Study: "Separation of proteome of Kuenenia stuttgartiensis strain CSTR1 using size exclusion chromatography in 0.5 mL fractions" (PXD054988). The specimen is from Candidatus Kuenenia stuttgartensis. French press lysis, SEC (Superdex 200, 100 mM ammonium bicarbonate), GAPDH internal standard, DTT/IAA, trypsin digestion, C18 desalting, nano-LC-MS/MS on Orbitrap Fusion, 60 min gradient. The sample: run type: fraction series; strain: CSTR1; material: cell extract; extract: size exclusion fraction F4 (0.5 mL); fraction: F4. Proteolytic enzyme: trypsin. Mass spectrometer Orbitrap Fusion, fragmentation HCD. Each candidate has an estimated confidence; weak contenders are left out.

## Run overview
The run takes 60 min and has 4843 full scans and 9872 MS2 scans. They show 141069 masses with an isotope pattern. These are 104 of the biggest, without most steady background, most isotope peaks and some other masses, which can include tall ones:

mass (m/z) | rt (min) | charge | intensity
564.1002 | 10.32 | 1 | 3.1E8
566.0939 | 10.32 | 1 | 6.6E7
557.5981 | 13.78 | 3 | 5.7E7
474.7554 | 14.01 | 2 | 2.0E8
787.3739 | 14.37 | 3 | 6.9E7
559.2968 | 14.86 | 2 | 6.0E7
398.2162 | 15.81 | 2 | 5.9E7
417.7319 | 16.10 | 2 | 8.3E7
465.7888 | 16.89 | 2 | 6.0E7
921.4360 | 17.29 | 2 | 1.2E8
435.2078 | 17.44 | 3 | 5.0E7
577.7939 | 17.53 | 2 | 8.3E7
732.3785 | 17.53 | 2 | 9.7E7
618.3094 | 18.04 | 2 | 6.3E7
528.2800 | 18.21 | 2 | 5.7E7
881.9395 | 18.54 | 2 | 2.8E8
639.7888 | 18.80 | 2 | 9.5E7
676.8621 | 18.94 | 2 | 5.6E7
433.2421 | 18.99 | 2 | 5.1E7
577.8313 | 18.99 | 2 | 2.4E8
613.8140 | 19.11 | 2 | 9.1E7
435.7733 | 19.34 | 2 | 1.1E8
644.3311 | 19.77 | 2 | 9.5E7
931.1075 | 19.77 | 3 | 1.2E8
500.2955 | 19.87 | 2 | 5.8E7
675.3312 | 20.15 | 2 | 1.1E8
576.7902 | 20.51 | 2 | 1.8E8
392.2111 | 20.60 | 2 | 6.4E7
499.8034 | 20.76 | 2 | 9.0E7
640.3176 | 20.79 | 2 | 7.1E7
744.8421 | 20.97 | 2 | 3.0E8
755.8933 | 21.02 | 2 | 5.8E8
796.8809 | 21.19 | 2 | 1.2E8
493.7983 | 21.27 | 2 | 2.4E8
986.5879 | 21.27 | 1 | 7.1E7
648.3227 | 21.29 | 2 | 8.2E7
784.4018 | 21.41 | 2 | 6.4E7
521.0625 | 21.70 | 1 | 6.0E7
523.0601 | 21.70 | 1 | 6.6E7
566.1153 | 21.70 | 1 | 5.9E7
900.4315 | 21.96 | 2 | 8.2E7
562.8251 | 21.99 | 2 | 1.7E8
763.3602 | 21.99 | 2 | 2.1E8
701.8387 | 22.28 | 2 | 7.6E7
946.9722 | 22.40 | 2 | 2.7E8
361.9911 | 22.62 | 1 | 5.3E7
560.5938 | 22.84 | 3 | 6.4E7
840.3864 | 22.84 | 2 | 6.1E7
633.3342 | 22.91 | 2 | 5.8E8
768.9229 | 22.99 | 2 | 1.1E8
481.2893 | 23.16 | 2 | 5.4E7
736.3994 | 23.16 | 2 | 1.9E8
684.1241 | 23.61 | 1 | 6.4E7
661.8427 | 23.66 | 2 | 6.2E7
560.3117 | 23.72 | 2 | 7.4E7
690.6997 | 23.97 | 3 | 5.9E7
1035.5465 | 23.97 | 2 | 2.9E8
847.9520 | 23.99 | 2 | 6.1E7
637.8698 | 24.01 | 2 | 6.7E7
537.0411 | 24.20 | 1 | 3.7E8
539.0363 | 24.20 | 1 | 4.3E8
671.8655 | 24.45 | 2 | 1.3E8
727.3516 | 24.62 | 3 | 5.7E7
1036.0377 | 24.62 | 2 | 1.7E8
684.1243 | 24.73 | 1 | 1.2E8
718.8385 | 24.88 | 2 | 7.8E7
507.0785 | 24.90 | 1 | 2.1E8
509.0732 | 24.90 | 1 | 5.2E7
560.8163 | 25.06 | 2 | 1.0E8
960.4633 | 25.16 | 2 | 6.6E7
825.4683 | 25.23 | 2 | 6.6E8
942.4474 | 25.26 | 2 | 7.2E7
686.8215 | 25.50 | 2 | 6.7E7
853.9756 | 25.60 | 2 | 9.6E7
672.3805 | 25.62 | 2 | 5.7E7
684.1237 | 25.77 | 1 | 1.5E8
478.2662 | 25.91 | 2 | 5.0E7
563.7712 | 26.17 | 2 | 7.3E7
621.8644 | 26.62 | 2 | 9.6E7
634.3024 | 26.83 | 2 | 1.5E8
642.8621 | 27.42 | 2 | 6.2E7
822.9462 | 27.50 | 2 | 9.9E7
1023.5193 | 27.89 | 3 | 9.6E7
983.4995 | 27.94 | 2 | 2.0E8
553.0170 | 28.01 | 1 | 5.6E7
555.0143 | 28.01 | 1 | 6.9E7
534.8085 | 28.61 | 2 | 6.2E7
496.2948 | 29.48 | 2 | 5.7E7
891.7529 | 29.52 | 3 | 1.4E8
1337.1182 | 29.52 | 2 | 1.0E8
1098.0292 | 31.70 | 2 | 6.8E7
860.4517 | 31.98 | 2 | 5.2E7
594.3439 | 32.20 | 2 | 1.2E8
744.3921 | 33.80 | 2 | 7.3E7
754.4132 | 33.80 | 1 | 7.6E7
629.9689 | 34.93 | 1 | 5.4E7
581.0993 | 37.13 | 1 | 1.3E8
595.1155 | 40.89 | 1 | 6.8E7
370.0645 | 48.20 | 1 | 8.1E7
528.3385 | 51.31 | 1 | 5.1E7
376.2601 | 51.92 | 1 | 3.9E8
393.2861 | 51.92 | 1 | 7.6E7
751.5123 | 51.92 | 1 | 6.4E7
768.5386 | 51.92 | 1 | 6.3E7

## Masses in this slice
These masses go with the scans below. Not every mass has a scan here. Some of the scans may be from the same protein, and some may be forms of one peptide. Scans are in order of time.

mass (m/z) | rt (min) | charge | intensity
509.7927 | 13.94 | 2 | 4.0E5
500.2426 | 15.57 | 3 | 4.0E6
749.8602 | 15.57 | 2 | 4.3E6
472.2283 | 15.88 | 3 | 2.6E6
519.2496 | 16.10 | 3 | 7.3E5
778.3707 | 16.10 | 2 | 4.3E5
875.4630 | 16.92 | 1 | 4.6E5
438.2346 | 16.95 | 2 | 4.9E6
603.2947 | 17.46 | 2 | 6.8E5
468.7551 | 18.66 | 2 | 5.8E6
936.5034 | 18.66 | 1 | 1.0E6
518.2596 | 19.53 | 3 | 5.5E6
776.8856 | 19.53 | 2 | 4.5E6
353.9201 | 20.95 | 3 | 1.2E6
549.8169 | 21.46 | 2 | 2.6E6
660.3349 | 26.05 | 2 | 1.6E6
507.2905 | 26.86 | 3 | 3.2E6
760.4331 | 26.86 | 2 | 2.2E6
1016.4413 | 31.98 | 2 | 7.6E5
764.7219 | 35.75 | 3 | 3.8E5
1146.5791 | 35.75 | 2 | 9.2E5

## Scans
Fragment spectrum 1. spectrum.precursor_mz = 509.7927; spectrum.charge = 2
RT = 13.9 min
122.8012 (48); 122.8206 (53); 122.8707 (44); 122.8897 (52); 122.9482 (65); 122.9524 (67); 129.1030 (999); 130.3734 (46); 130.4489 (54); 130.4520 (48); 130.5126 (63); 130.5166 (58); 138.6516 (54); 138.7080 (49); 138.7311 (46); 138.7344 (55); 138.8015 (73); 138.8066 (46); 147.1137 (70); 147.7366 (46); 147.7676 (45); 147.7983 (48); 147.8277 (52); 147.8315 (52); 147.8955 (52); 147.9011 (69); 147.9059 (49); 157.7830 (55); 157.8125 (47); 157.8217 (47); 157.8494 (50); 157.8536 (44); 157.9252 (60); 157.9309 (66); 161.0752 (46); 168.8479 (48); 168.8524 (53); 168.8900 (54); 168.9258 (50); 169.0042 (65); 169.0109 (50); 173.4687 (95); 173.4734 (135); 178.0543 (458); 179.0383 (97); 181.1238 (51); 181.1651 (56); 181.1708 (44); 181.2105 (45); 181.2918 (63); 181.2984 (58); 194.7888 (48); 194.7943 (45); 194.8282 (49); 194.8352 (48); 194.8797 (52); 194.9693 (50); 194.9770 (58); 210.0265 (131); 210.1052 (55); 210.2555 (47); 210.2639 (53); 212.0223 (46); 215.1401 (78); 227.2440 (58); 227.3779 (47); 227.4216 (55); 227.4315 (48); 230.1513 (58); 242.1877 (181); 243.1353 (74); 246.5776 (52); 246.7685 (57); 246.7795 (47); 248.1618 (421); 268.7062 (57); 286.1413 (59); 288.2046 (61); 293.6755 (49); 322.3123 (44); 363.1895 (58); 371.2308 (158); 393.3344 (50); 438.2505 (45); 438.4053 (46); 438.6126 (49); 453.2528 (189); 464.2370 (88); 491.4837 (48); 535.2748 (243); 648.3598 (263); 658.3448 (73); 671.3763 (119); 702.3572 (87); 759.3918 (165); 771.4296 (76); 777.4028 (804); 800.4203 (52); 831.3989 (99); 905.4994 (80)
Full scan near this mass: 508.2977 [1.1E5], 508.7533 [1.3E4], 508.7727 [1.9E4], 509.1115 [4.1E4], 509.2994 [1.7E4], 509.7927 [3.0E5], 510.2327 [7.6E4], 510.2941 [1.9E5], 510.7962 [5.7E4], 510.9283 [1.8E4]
Identified fragments:
m/z 147.1137: y1
m/z 248.1618: y2
m/z 363.1895: y3
m/z 464.2370: y4
m/z 535.2748: y5
m/z 648.3598: y6
m/z 777.4028: y7
m/z 905.4994: y8
m/z 453.2528: y8²⁺
m/z 242.1877: b2
m/z 371.2308: b3
m/z 771.4296: b7
m/z 129.1030: y1-H2O
m/z 230.1513: y2-H2O
m/z 759.3918: y7-H2O
Sequence: LKEIATDTK (confidence 0.99)
Protein: Methyl-accepting chemotaxis protein-like protein (mcp, Q1PXN8, Kuenenia stuttgartiensis)

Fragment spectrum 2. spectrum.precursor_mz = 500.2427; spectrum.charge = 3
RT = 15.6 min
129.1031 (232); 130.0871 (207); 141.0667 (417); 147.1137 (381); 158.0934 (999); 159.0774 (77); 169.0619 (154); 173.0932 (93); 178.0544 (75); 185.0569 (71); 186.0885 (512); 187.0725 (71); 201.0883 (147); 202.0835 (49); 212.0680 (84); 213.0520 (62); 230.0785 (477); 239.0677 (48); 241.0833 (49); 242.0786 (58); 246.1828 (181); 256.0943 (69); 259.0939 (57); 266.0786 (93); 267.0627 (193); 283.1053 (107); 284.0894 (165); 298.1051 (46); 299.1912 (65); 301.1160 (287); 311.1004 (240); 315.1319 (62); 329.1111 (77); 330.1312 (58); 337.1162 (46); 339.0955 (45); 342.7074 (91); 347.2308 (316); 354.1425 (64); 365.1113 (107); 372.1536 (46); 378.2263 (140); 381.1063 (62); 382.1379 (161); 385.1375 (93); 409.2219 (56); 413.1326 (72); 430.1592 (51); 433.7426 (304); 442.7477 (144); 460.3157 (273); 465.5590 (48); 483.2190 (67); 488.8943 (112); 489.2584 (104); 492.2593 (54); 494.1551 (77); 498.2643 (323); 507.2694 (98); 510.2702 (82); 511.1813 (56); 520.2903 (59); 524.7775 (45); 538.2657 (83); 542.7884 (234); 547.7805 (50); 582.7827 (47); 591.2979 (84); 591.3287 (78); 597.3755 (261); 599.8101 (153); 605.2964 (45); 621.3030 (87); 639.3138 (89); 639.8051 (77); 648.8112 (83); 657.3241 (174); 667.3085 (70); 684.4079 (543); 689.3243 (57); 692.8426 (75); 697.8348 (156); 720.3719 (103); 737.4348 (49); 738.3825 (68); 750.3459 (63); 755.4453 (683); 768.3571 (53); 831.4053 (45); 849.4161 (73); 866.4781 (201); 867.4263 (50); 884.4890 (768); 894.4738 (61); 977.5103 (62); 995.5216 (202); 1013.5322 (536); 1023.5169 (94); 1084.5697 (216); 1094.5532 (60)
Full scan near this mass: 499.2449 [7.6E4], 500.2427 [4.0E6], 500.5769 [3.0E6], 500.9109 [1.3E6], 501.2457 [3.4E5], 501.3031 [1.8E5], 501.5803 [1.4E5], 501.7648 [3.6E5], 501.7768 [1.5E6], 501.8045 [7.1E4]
Identified fragments:
m/z 147.1137: y1
m/z 246.1828: y2
m/z 347.2308: y3
m/z 460.3157: y4
m/z 597.3755: y5
m/z 299.1912: y5²⁺
m/z 684.4079: y6
m/z 342.7074: y6²⁺
m/z 755.4453: y7
m/z 378.2263: y7²⁺
m/z 884.4890: y8
m/z 442.7477: y8²⁺
m/z 1013.5322: y9
m/z 507.2694: y9²⁺
m/z 1084.5697: y10
m/z 542.7884: y10²⁺
m/z 599.8101: y11²⁺
m/z 657.3241: y12²⁺
m/z 692.8426: y13²⁺
m/z 186.0885: b2
m/z 301.1160: b3
m/z 129.1031: y1-H2O
m/z 130.0871: y1-NH3
m/z 737.4348: y7-H2O
m/z 866.4781: y8-H2O
m/z 433.7426: y8-H2O²⁺
m/z 995.5216: y9-H2O
m/z 498.2643: y9-H2O²⁺
m/z 591.2979: y11-NH3²⁺
m/z 648.8112: y12-NH3²⁺
m/z 169.0619: b2-NH3
m/z 283.1053: b3-H2O
m/z 284.0894: b3-NH3
m/z 158.0934: a2
m/z 141.0667: int AS-H2O
m/z 159.0774: int AS
m/z 173.0932: int AE-CO
m/z 187.0725: int AD
m/z 201.0883: int AE
m/z 202.0835: int DN-CO
m/z 230.0785: int DN
m/z 241.0833: int EE-H2O
m/z 259.0939: int EE
m/z 315.1319: int NAE
m/z 330.1312: int AEE
m/z 372.1536: int ADNA
m/z 409.2219: int ASHL
m/z 430.1592: int DNAE
Sequence: NADNAEEASHLTVK (confidence 0.99)
Protein: Methyl-accepting chemotaxis protein-like protein (mcp, Q1PXN8, Kuenenia stuttgartiensis)

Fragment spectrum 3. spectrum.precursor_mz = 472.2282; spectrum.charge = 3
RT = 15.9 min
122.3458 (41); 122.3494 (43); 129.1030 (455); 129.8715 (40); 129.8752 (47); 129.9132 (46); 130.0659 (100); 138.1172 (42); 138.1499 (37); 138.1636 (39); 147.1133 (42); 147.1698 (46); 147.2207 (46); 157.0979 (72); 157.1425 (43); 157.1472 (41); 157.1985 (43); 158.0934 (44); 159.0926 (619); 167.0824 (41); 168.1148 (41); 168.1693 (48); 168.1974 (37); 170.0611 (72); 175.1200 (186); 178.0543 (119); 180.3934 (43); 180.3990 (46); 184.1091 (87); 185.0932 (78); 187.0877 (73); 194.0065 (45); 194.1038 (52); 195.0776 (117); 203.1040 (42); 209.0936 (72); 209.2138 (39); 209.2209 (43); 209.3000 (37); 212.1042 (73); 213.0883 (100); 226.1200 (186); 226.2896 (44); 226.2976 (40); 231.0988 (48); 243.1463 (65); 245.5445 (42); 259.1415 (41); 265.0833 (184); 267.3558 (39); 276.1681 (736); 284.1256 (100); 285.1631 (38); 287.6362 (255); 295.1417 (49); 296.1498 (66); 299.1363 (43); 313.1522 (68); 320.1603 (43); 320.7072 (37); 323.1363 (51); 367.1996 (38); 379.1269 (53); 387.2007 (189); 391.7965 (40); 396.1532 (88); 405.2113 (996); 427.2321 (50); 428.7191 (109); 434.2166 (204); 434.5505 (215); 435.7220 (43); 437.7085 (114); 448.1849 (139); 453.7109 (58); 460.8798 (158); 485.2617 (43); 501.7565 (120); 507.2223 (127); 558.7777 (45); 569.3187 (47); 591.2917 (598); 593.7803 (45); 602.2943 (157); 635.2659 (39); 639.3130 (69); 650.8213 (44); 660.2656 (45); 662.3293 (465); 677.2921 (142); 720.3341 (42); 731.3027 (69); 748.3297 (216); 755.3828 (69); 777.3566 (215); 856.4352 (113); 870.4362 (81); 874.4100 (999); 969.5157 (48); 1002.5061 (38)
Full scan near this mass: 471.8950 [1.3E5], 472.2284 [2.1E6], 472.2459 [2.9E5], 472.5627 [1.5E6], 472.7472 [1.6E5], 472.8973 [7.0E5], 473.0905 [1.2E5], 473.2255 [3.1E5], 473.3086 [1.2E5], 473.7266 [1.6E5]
Identified fragments:
m/z 175.1200: y1
m/z 276.1681: y2
m/z 405.2113: y3
m/z 591.2917: y4
m/z 296.1498: y4²⁺
m/z 662.3293: y5
m/z 777.3566: y6
m/z 874.4100: y7
m/z 437.7085: y7²⁺
m/z 1002.5061: y8
m/z 501.7565: y8²⁺
m/z 558.7777: y9²⁺
m/z 602.2943: y10²⁺
m/z 650.8213: y11²⁺
m/z 434.2166: y11³⁺
m/z 212.1042: b2
m/z 299.1363: b3
m/z 158.0934: y1-NH3
m/z 259.1415: y2-NH3
m/z 387.2007: y3-H2O
m/z 194.1038: y3-H2O²⁺
m/z 287.6362: y4-NH3²⁺
m/z 593.7803: y10-NH3²⁺
m/z 195.0776: b2-NH3
m/z 396.1532: b4-NH3
m/z 184.1091: a2
m/z 157.0979: int PS-CO
m/z 167.0824: int PS-H2O
m/z 185.0932: int PS
m/z 203.1040: int ET-CO
m/z 213.0883: int PD
m/z 231.0988: int ET
m/z 243.1463: int NK
m/z 284.1256: int PDA
m/z 427.2321: int PSNK
m/z 639.3130: int PSNKPD
m/z 159.0926: W immonium
m/z 434.5505: y11³⁺ M+1
Sequence: NPSNKPDAWETR (confidence 0.99)
Protein: Methyl-accepting chemotaxis protein-like protein (mcp, Q1PXN8, Kuenenia stuttgartiensis)

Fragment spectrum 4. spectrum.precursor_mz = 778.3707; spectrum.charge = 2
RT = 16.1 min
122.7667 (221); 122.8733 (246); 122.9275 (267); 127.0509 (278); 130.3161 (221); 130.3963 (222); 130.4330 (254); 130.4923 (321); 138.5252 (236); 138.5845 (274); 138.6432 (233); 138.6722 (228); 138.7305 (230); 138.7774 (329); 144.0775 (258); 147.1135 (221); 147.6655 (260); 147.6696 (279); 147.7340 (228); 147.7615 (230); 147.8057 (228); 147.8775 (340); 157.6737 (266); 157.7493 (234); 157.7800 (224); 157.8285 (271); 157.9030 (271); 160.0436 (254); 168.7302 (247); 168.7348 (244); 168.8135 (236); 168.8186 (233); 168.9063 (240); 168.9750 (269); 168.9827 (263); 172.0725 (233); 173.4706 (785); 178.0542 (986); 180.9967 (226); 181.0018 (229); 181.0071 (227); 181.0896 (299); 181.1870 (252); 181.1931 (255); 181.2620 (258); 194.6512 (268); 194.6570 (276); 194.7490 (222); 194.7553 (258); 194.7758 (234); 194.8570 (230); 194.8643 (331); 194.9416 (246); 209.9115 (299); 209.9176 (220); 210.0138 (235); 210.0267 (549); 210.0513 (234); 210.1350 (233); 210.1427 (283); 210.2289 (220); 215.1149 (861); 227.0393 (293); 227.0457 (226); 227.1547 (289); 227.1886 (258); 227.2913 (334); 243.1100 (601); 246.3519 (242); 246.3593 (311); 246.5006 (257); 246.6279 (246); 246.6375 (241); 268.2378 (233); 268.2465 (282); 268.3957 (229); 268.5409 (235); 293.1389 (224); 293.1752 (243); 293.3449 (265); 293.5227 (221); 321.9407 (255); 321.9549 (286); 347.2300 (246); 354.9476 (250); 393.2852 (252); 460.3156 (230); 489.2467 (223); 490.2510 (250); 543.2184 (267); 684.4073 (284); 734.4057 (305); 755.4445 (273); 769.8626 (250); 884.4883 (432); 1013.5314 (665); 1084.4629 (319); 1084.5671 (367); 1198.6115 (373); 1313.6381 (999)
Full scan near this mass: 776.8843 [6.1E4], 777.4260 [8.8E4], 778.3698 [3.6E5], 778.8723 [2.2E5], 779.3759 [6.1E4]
Against scan 2, the neutral mass is about 57.02 Da heavier. The peaks in common include that scan's y1, y3, y4, y6, y7, y8, y9 and y10. Moved by the same mass: that scan's b2 to 243.1100.
Identified fragments:
m/z 147.1135: y1
m/z 347.2300: y3
m/z 460.3156: y4
m/z 684.4073: y6
m/z 755.4445: y7
m/z 884.4883: y8
m/z 1013.5314: y9
m/z 1084.5671: y10
m/z 1198.6115: y11
m/z 1313.6381: y12
m/z 172.0725: b1
m/z 243.1100: b2
m/z 543.2184: b5
m/z 144.0775: a1
m/z 215.1149: a2
m/z 769.8626: precursor-NH3²⁺
Sequence: (+57.02)-NADNAEEASHLTVK (confidence 0.90)
Protein: Methyl-accepting chemotaxis protein-like protein (mcp, Q1PXN8, Kuenenia stuttgartiensis)

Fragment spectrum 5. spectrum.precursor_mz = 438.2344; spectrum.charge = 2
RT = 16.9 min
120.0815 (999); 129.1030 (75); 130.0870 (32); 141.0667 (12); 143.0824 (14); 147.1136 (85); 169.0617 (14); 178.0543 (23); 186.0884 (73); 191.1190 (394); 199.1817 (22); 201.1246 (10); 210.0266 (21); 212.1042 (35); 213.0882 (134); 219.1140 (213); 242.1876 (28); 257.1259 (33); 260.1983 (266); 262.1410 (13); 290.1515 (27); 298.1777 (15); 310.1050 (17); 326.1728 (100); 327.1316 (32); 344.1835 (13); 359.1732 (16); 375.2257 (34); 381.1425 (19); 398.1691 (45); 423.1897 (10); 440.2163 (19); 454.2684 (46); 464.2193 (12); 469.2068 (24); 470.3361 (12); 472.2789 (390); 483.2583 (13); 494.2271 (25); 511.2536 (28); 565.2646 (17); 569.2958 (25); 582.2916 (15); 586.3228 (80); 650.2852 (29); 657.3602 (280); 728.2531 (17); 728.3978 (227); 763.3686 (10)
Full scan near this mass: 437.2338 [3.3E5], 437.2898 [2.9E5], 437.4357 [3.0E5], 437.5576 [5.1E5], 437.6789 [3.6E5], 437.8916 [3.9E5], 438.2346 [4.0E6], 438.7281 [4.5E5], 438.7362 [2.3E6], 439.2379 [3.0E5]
Identified fragments:
m/z 147.1136: y1
m/z 260.1983: y2
m/z 375.2257: y3
m/z 472.2789: y4
m/z 586.3228: y5
m/z 657.3602: y6
m/z 728.3978: y7
m/z 219.1140: b2
m/z 290.1515: b3
m/z 129.1030: y1-H2O
m/z 130.0870: y1-NH3
m/z 242.1876: y2-H2O
m/z 454.2684: y4-H2O
m/z 569.2958: y5-NH3
m/z 191.1190: a2
m/z 143.0824: int AA
m/z 186.0884: int AN
m/z 212.1042: int NP
m/z 213.0882: int PD
m/z 257.1259: int AAN
m/z 326.1728: int PDL
m/z 327.1316: int NPD
m/z 398.1691: int ANPD
m/z 440.2163: int NPDL
m/z 120.0815: F immonium
Sequence: FAANPDLK (confidence 0.99)
Protein: Methyl-accepting chemotaxis protein-like protein (mcp, Q1PXN8, Kuenenia stuttgartiensis)

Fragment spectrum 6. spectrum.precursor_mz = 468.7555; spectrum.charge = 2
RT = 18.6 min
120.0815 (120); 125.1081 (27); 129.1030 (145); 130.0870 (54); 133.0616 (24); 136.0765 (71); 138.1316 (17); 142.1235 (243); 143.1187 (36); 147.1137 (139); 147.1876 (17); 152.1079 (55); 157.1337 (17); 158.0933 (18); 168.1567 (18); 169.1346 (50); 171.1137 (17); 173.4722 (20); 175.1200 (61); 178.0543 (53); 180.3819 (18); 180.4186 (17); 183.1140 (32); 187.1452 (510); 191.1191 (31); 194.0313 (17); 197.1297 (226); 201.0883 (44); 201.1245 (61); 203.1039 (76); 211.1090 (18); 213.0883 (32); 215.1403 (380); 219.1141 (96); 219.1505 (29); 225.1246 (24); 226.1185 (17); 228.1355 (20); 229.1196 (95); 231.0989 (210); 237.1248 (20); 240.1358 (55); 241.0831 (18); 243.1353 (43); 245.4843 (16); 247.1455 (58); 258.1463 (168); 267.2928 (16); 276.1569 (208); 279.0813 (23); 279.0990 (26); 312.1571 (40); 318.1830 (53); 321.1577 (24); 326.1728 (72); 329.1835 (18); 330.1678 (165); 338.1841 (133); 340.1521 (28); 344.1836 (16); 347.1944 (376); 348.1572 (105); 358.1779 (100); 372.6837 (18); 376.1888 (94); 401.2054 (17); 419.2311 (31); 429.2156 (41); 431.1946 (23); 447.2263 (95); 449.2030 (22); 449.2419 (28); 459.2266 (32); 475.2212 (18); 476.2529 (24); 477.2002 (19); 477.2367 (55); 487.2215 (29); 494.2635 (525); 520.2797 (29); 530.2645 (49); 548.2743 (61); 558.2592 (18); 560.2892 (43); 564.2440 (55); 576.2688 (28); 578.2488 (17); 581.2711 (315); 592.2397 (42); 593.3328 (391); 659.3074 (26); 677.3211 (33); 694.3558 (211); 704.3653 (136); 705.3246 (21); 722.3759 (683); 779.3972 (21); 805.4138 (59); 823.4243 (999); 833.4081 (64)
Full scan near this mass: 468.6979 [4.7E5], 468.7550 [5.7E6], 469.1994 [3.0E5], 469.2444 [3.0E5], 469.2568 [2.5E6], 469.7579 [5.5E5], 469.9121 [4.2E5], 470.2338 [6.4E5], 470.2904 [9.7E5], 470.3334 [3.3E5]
Identified fragments:
m/z 147.1137: y1
m/z 276.1569: y2
m/z 347.1944: y3
m/z 494.2635: y4
m/z 593.3328: y5
m/z 722.3759: y6
m/z 823.4243: y7
m/z 215.1403: b2
m/z 344.1836: b3
m/z 129.1030: y1-H2O
m/z 130.0870: y1-NH3
m/z 258.1463: y2-H2O
m/z 329.1835: y3-H2O
m/z 330.1678: y3-NH3
m/z 476.2529: y4-H2O
m/z 477.2367: y4-NH3
m/z 704.3653: y6-H2O
m/z 805.4138: y7-H2O
m/z 197.1297: b2-H2O
m/z 326.1728: b3-H2O
m/z 187.1452: a2
m/z 191.1191: int FA-CO
m/z 201.0883: int AE
m/z 201.1245: int EV-CO
m/z 203.1039: int TE-CO
m/z 211.1090: int EV-H2O
m/z 213.0883: int TE-H2O
m/z 219.1141: int FA
m/z 219.1505: int VF-CO
m/z 229.1196: int EV
m/z 231.0989: int TE
m/z 247.1455: int VF
m/z 318.1830: int VFA
m/z 348.1572: int FAE
m/z 358.1779: int EVF-H2O
m/z 376.1888: int EVF
m/z 447.2263: int EVFA
m/z 120.0815: F immonium
Sequence: ITEVFAEK (confidence 0.99)
Protein: Methyl-accepting chemotaxis protein-like protein (mcp, Q1PXN8, Kuenenia stuttgartiensis)

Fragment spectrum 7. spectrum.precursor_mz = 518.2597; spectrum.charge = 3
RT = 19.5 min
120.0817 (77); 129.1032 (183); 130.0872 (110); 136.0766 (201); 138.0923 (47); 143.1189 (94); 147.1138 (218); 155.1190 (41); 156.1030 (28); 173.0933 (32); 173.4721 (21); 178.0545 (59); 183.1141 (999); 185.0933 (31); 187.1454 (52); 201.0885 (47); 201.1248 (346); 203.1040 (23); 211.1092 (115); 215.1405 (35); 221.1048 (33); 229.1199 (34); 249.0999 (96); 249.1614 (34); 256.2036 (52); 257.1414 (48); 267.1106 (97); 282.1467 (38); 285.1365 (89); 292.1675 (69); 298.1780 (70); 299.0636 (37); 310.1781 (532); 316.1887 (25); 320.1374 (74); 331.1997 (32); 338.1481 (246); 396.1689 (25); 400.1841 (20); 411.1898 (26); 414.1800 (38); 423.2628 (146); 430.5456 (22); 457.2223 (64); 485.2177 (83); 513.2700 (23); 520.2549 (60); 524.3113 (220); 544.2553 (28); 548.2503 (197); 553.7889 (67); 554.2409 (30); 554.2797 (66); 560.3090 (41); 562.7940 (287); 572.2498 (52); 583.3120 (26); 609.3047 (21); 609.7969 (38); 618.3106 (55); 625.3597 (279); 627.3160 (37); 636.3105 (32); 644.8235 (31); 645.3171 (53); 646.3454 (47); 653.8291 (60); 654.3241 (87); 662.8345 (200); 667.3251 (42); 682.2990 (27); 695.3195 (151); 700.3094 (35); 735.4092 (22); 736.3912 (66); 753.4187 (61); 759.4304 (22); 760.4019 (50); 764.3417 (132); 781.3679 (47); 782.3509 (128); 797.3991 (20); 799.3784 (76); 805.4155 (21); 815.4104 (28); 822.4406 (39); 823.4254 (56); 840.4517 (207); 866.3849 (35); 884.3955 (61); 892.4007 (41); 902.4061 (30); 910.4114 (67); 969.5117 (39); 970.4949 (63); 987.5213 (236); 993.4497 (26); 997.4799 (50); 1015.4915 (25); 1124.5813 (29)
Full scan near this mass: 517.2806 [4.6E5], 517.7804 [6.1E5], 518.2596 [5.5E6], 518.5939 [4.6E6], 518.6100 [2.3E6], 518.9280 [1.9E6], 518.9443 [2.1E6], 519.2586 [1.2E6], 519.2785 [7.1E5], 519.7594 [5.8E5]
Identified fragments:
m/z 147.1138: y1
m/z 310.1781: y2
m/z 423.2628: y3
m/z 524.3113: y4
m/z 625.3597: y5
m/z 753.4187: y6
m/z 840.4517: y7
m/z 987.5213: y8
m/z 1124.5813: y9
m/z 562.7940: y9²⁺
m/z 627.3160: y10²⁺
m/z 662.8345: y11²⁺
m/z 229.1199: b2
m/z 129.1032: y1-H2O
m/z 130.0872: y1-NH3
m/z 292.1675: y2-H2O
m/z 735.4092: y6-H2O
m/z 736.3912: y6-NH3
m/z 822.4406: y7-H2O
m/z 823.4254: y7-NH3
m/z 969.5117: y8-H2O
m/z 970.4949: y8-NH3
m/z 553.7889: y9-H2O²⁺
m/z 554.2797: y9-NH3²⁺
m/z 618.3106: y10-H2O²⁺
m/z 653.8291: y11-H2O²⁺
m/z 654.3241: y11-NH3²⁺
m/z 211.1092: b2-H2O
m/z 282.1467: b3-H2O
m/z 411.1898: b4-H2O
m/z 548.2503: b5-H2O
m/z 695.3195: b6-H2O
m/z 782.3509: b7-H2O
m/z 910.4114: b8-H2O
m/z 201.1248: a2
m/z 173.0933: int AE-CO
m/z 185.0933: int TT-H2O
m/z 187.1454: int TI-CO
m/z 201.0885: int AE
m/z 203.1040: int TT
m/z 215.1405: int TI
m/z 249.0999: int EH-H2O
m/z 257.1414: int HF-CO
m/z 267.1106: int EH
m/z 285.1365: int HF
m/z 298.1780: int TTI-H2O
m/z 316.1887: int TTI
m/z 320.1374: int AEH-H2O
m/z 338.1481: int AEH
m/z 396.1689: int EHF-H2O
m/z 414.1800: int EHF
m/z 485.2177: int AEHF
m/z 120.0817: F immonium
m/z 136.0766: Y immonium
Sequence: EVAEHFSQTTIYK (confidence 0.99)
Protein: Methyl-accepting chemotaxis protein-like protein (mcp, Q1PXN8, Kuenenia stuttgartiensis)

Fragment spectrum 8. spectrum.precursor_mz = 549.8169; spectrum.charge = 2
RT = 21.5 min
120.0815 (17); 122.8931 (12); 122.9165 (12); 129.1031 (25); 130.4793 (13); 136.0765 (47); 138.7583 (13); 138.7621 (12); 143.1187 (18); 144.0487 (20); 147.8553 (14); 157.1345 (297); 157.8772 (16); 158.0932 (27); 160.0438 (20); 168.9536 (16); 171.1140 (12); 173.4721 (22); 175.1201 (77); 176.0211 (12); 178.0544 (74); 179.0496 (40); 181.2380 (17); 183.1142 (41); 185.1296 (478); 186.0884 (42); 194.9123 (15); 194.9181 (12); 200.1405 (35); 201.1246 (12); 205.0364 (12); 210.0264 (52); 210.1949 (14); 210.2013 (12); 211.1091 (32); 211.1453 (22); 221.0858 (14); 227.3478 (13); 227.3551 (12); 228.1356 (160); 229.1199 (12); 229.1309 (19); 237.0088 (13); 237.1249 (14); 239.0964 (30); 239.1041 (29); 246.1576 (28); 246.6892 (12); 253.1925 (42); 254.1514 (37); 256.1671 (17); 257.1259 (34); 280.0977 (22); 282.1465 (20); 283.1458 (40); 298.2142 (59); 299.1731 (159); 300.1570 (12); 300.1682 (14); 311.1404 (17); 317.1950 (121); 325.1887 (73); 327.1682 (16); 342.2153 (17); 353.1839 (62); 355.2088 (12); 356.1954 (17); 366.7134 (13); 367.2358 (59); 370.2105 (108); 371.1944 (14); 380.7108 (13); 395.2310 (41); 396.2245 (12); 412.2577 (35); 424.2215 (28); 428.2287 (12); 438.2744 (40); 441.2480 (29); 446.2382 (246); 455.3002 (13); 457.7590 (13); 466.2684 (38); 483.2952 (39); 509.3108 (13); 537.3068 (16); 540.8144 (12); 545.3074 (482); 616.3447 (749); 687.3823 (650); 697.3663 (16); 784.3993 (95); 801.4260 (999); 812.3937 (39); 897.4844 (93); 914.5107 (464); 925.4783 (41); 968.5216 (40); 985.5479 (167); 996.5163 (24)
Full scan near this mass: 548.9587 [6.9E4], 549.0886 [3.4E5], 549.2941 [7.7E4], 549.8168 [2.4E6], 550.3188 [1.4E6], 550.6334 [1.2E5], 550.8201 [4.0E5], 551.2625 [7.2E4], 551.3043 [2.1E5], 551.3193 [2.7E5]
Identified fragments:
m/z 175.1201: y1
m/z 246.1576: y2
m/z 317.1950: y3
m/z 446.2382: y4
m/z 545.3074: y5
m/z 616.3447: y6
m/z 687.3823: y7
m/z 801.4260: y8
m/z 914.5107: y9
m/z 457.7590: y9²⁺
m/z 985.5479: y10
m/z 185.1296: b2
m/z 298.2142: b3
m/z 412.2577: b4
m/z 483.2952: b5
m/z 158.0932: y1-NH3
m/z 229.1309: y2-NH3
m/z 300.1682: y3-NH3
m/z 428.2287: y4-H2O
m/z 784.3993: y8-NH3
m/z 897.4844: y9-NH3
m/z 968.5216: y10-NH3
m/z 395.2310: b4-NH3
m/z 466.2684: b5-NH3
m/z 537.3068: b6-NH3
m/z 157.1345: a2
m/z 455.3002: a5
m/z 540.8144: precursor-H2O²⁺
m/z 143.1187: int AV-CO
m/z 171.1140: int AV
m/z 186.0884: int NA
m/z 200.1405: int LN-CO
m/z 201.1246: int VE-CO
m/z 211.1091: int VE-H2O
m/z 228.1356: int LN
m/z 229.1199: int VE
m/z 257.1259: int NAA
m/z 282.1465: int AVE-H2O
m/z 299.1731: int ALN
m/z 300.1570: int AVE
m/z 356.1954: int NAAV
m/z 370.2105: int ALNA
m/z 371.1944: int AAVE
Sequence: LALNAAVEAAR (confidence 0.99)
Protein: Methyl-accepting chemotaxis protein-like protein (mcp, Q1PXN8, Kuenenia stuttgartiensis)

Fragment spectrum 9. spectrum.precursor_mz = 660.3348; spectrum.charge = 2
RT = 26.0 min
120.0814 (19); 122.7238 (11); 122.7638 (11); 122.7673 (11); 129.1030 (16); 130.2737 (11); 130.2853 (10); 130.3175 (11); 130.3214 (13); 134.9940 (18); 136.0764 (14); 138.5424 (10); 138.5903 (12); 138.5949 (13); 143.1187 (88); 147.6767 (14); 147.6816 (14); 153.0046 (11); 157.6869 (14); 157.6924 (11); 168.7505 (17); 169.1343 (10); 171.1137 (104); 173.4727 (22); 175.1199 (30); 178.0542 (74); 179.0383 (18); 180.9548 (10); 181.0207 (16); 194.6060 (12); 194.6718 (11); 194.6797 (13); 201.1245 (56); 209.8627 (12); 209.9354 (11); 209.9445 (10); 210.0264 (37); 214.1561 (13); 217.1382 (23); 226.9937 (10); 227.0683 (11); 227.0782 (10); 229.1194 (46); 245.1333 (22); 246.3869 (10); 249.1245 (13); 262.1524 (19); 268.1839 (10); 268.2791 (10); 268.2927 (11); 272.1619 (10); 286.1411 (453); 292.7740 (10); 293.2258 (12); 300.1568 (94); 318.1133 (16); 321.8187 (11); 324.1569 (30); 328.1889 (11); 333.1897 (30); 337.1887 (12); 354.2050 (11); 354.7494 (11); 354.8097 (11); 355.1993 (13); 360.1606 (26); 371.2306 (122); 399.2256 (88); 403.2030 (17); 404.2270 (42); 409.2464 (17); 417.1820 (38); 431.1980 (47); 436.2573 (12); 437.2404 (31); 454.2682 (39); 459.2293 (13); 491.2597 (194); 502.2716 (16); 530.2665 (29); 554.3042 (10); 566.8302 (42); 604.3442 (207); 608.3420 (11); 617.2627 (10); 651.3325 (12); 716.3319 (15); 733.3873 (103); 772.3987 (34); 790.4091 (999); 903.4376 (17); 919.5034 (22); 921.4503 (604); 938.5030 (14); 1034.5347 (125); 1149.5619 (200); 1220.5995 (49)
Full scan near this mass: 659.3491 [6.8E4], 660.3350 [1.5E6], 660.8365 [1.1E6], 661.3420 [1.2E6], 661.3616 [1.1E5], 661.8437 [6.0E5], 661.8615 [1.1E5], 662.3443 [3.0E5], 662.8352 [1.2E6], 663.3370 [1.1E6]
Identified fragments:
m/z 175.1199: y1
m/z 262.1524: y2
m/z 333.1897: y3
m/z 404.2270: y4
m/z 491.2597: y5
m/z 604.3442: y6
m/z 733.3873: y7
m/z 790.4091: y8
m/z 921.4503: y9
m/z 1034.5347: y10
m/z 1149.5619: y11
m/z 1220.5995: y12
m/z 171.1137: b2
m/z 286.1411: b3
m/z 399.2256: b4
m/z 530.2665: b5
m/z 716.3319: b7
m/z 772.3987: y8-H2O
m/z 903.4376: y9-H2O
m/z 143.1187: a2
m/z 371.2306: a4
m/z 502.2716: a5
m/z 651.3325: precursor-H2O²⁺
m/z 201.1245: int IS
m/z 217.1382: int LM-CO
m/z 229.1194: int DL
m/z 245.1333: int LM
m/z 272.1619: int ISA
m/z 300.1568: int ADL
m/z 318.1133: int MGE
m/z 360.1606: int DLM
m/z 417.1820: int DLMG
m/z 431.1980: int ADLM
Sequence: VADLMGEISAASR (confidence 0.99)
Protein: Methyl-accepting chemotaxis protein-like protein (mcp, Q1PXN8, Kuenenia stuttgartiensis)

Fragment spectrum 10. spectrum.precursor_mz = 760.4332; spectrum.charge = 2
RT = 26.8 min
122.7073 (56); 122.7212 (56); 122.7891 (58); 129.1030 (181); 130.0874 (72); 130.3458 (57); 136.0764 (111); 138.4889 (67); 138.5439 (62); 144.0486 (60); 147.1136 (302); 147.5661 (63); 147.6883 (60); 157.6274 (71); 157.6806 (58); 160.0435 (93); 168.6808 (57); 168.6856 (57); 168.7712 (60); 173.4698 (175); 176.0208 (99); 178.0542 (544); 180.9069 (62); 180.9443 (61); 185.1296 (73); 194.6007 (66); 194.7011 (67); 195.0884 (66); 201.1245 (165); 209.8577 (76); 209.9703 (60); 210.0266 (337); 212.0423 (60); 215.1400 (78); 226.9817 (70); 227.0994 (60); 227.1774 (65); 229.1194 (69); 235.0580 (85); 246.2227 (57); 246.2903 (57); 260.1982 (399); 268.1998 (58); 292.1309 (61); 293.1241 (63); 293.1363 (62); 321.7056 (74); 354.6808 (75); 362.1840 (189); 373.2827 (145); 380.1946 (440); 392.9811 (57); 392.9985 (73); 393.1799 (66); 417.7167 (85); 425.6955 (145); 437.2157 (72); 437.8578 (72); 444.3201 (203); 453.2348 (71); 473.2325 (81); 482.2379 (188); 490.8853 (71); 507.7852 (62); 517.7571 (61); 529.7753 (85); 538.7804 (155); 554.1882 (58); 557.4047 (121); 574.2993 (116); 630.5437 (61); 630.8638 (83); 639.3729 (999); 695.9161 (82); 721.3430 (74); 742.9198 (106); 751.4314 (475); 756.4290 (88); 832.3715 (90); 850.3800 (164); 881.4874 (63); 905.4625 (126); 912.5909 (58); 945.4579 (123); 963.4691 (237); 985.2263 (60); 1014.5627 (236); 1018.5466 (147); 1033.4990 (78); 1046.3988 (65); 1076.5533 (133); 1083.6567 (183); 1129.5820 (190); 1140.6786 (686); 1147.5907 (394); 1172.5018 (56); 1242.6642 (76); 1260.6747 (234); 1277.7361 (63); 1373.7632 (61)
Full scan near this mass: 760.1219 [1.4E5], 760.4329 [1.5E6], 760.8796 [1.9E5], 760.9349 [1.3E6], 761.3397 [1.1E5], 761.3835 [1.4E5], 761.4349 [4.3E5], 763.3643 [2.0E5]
Identified fragments:
m/z 147.1136: y1
m/z 260.1982: y2
m/z 373.2827: y3
m/z 444.3201: y4
m/z 557.4047: y5
m/z 912.5909: y8
m/z 1083.6567: y10
m/z 1140.6786: y11
m/z 1277.7361: y12
m/z 639.3729: y12²⁺
m/z 695.9161: y13²⁺
m/z 380.1946: b3
m/z 437.2157: b4
m/z 850.3800: b8
m/z 425.6955: b8²⁺
m/z 963.4691: b9
m/z 482.2379: b9²⁺
m/z 1076.5533: b10
m/z 538.7804: b10²⁺
m/z 1147.5907: b11
m/z 574.2993: b11²⁺
m/z 1260.6747: b12
m/z 1373.7632: b13
m/z 129.1030: y1-H2O
m/z 130.0874: y1-NH3
m/z 630.8638: y12-NH3²⁺
m/z 362.1840: b3-H2O
m/z 832.3715: b8-H2O
m/z 945.4579: b9-H2O
m/z 473.2325: b9-H2O²⁺
m/z 529.7753: b10-H2O²⁺
m/z 1129.5820: b11-H2O
m/z 1242.6642: b12-H2O
m/z 215.1400: a2
m/z 751.4314: precursor-H2O²⁺
m/z 185.1296: int LA
m/z 195.0884: int HG
m/z 227.1774: int IL
Sequence: ELHGGNNQILAIIK (confidence 0.99)
Protein: Methyl-accepting chemotaxis protein-like protein (mcp, Q1PXN8, Kuenenia stuttgartiensis)

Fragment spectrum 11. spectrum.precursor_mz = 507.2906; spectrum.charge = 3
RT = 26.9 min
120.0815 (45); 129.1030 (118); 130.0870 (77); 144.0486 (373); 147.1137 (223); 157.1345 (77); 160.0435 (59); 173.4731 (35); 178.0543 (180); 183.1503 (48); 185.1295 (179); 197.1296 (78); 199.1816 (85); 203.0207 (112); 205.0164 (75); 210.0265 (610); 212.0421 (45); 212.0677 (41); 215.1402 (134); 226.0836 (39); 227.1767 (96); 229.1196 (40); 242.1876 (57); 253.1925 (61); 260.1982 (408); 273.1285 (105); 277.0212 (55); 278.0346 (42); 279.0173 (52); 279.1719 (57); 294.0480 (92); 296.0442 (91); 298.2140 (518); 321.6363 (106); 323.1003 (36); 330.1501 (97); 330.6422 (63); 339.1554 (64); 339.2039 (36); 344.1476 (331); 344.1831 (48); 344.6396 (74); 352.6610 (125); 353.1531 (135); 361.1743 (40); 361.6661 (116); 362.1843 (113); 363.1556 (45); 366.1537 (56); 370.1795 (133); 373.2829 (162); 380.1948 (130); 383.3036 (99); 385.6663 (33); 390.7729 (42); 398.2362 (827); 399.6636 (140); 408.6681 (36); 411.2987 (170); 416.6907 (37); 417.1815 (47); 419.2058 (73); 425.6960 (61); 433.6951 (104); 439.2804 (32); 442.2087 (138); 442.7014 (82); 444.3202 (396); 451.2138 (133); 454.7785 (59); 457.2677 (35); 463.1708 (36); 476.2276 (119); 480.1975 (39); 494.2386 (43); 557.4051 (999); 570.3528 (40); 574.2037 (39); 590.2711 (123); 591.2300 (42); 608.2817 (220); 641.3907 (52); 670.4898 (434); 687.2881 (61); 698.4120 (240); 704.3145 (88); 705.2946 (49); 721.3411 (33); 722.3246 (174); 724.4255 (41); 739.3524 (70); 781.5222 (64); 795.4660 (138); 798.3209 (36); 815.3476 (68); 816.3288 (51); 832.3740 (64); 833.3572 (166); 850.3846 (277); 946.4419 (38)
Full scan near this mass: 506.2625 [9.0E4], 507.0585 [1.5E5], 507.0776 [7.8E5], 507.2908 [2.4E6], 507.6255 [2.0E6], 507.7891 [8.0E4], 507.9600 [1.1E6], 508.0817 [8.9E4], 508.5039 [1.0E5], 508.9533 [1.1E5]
The same neutral mass as scan 10, in a different charge state and at about the same time. The peaks in common include scan 10's b3, b8, b8²⁺, y1, y2, y3, y4 and y5.
Identified fragments:
m/z 147.1137: y1
m/z 260.1982: y2
m/z 373.2829: y3
m/z 444.3202: y4
m/z 557.4051: y5
m/z 670.4898: y6
m/z 380.1948: b3
m/z 494.2386: b5
m/z 608.2817: b6
m/z 722.3246: b7
m/z 361.6661: b7²⁺
m/z 850.3846: b8
m/z 425.6960: b8²⁺
m/z 129.1030: y1-H2O
m/z 130.0870: y1-NH3
m/z 242.1876: y2-H2O
m/z 781.5222: y7-NH3
m/z 362.1843: b3-H2O
m/z 419.2058: b4-H2O
m/z 476.2276: b5-H2O
m/z 590.2711: b6-H2O
m/z 704.3145: b7-H2O
m/z 705.2946: b7-NH3
m/z 352.6610: b7-H2O²⁺
m/z 353.1531: b7-NH3²⁺
m/z 832.3740: b8-H2O
m/z 833.3572: b8-NH3
m/z 416.6907: b8-H2O²⁺
m/z 417.1815: b8-NH3²⁺
m/z 946.4419: b9-NH3
m/z 215.1402: a2
m/z 157.1345: int LA-CO
m/z 185.1295: int LA
m/z 199.1816: int IL-CO
m/z 227.1767: int IL
m/z 298.2140: int ILA
m/z 366.1537: int HGGN
m/z 411.2987: int ILAI
Sequence: ELHGGNNQILAIIK (confidence 0.99)
Protein: Methyl-accepting chemotaxis protein-like protein (mcp, Q1PXN8, Kuenenia stuttgartiensis)

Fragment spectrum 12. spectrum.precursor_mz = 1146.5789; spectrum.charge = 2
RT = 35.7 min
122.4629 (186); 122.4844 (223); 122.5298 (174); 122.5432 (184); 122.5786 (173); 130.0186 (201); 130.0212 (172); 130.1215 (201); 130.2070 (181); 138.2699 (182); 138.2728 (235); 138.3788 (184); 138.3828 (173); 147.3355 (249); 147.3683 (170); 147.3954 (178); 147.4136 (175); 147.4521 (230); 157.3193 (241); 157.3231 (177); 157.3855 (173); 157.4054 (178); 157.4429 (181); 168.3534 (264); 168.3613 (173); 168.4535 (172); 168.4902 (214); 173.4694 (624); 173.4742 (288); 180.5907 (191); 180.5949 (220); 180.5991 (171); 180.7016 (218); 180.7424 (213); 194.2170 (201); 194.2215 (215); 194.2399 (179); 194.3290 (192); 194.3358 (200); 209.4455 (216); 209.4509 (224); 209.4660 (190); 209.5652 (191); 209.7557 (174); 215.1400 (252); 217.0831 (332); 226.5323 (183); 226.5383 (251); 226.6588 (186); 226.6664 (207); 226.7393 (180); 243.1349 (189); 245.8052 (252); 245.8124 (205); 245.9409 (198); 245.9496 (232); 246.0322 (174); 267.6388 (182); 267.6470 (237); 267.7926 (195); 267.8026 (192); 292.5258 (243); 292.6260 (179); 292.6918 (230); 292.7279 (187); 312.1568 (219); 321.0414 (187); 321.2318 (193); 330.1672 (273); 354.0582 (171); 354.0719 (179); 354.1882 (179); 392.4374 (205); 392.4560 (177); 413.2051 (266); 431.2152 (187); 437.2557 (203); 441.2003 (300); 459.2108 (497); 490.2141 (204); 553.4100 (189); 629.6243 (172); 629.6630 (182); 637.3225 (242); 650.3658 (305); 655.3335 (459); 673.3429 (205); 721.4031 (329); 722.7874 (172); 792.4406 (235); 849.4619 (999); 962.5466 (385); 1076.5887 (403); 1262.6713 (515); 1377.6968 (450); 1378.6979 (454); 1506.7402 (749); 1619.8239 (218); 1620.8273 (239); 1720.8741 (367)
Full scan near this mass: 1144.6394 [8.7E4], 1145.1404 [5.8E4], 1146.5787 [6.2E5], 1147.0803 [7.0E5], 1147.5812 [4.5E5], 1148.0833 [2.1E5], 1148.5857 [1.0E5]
Identified fragments:
m/z 650.3658: y5
m/z 721.4031: y6
m/z 792.4406: y7
m/z 849.4619: y8
m/z 962.5466: y9
m/z 1076.5887: y10
m/z 1262.6713: y11
m/z 1377.6968: y12
m/z 1506.7402: y13
m/z 1619.8239: y14
m/z 1720.8741: y15
m/z 243.1349: b2
m/z 330.1672: b3
m/z 459.2108: b4
m/z 673.3429: b6
m/z 312.1568: b3-H2O
m/z 441.2003: b4-H2O
m/z 655.3335: b6-H2O
m/z 215.1400: a2
m/z 431.2152: a4
m/z 1378.6979: y12 M+1
m/z 1620.8273: y14 M+1
Sequence: EISEITIEDWNLGAASQIFR (confidence 0.99)
Protein: Methyl-accepting chemotaxis protein-like protein (mcp, Q1PXN8, Kuenenia stuttgartiensis)

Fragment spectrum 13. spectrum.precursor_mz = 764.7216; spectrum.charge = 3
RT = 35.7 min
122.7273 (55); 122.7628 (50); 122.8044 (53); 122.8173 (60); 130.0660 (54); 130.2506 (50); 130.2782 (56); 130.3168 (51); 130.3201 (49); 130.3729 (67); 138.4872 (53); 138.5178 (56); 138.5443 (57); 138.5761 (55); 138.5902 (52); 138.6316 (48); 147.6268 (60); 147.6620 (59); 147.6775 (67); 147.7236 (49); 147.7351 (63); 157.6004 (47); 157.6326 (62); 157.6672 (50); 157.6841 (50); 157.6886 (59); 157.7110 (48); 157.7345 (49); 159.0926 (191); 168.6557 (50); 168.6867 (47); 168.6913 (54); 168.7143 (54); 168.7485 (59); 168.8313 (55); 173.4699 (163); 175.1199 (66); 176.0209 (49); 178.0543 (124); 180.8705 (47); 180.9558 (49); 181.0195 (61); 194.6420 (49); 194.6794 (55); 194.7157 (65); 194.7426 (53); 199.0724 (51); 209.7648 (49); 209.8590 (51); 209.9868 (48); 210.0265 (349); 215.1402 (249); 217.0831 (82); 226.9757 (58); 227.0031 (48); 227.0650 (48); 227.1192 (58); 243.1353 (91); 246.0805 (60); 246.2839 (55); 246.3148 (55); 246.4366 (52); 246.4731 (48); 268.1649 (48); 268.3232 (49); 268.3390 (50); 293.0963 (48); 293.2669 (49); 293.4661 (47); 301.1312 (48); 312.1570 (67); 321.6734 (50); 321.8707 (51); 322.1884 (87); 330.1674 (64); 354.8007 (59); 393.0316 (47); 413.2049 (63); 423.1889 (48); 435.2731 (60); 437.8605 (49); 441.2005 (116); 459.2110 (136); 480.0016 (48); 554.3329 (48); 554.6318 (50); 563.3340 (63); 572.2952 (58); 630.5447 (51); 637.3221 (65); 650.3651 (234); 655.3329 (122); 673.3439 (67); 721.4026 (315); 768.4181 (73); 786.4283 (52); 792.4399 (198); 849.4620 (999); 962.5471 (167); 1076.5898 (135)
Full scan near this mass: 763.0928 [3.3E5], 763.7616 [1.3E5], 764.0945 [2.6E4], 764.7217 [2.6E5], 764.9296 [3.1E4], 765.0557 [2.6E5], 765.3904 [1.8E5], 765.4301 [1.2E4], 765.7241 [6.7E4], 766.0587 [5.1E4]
Same neutral mass as scan 12, in a different charge state and at about the same time. Recurring here: scan 12's b4, b6, y5, y6, y7, y8, y9 and y10.
Identified fragments:
m/z 175.1199: y1
m/z 322.1884: y2
m/z 435.2731: y3
m/z 563.3340: y4
m/z 650.3651: y5
m/z 721.4026: y6
m/z 792.4399: y7
m/z 849.4620: y8
m/z 962.5471: y9
m/z 1076.5898: y10
m/z 243.1353: b2
m/z 330.1674: b3
m/z 459.2110: b4
m/z 572.2952: b5
m/z 673.3439: b6
m/z 786.4283: b7
m/z 312.1570: b3-H2O
m/z 441.2005: b4-H2O
m/z 655.3329: b6-H2O
m/z 768.4181: b7-H2O
m/z 215.1402: a2
m/z 199.0724: int SE-H2O
m/z 217.0831: int SE
m/z 301.1312: int WN
m/z 159.0926: W immonium
Sequence: EISEITIEDWNLGAASQIFR (confidence 0.99)
Protein: Methyl-accepting chemotaxis protein-like protein (mcp, Q1PXN8, Kuenenia stuttgartiensis)

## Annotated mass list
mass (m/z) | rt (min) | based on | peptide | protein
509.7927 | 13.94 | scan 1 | LKEIATDTK | mcp
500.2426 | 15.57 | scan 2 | NADNAEEASHLTVK | mcp
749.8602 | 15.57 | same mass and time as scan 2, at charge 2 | NADNAEEASHLTVK | mcp
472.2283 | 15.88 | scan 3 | NPSNKPDAWETR | mcp
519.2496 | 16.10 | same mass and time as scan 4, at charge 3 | (+57.02)-NADNAEEASHLTVK | mcp
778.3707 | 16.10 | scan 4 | (+57.02)-NADNAEEASHLTVK | mcp
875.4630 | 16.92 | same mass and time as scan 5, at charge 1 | FAANPDLK | mcp
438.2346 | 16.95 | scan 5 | FAANPDLK | mcp
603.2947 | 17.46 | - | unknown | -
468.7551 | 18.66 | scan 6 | ITEVFAEK | mcp
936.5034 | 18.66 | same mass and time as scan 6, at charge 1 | ITEVFAEK | mcp
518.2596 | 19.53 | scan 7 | EVAEHFSQTTIYK | mcp
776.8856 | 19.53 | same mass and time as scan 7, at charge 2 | EVAEHFSQTTIYK | mcp
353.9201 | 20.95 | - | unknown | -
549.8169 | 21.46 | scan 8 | LALNAAVEAAR | mcp
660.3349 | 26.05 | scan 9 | VADLMGEISAASR | mcp
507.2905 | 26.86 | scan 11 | ELHGGNNQILAIIK | mcp
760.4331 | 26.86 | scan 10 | ELHGGNNQILAIIK | mcp
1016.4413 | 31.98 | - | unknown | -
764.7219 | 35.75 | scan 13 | EISEITIEDWNLGAASQIFR | mcp
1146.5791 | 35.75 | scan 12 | EISEITIEDWNLGAASQIFR | mcp

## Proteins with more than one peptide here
- Scans 1, 2, 3, 4, 5, 6, 7, 8, 9, 10, 11, 12 and 13: 10 peptides of Methyl-accepting chemotaxis protein-like protein (mcp, Q1PXN8, Kuenenia stuttgartiensis). These scans cover residues 102-114, 124-135, 140-167, 315-328, 349-362, 374-384, 430-446 and 448-460 of its 584 residues.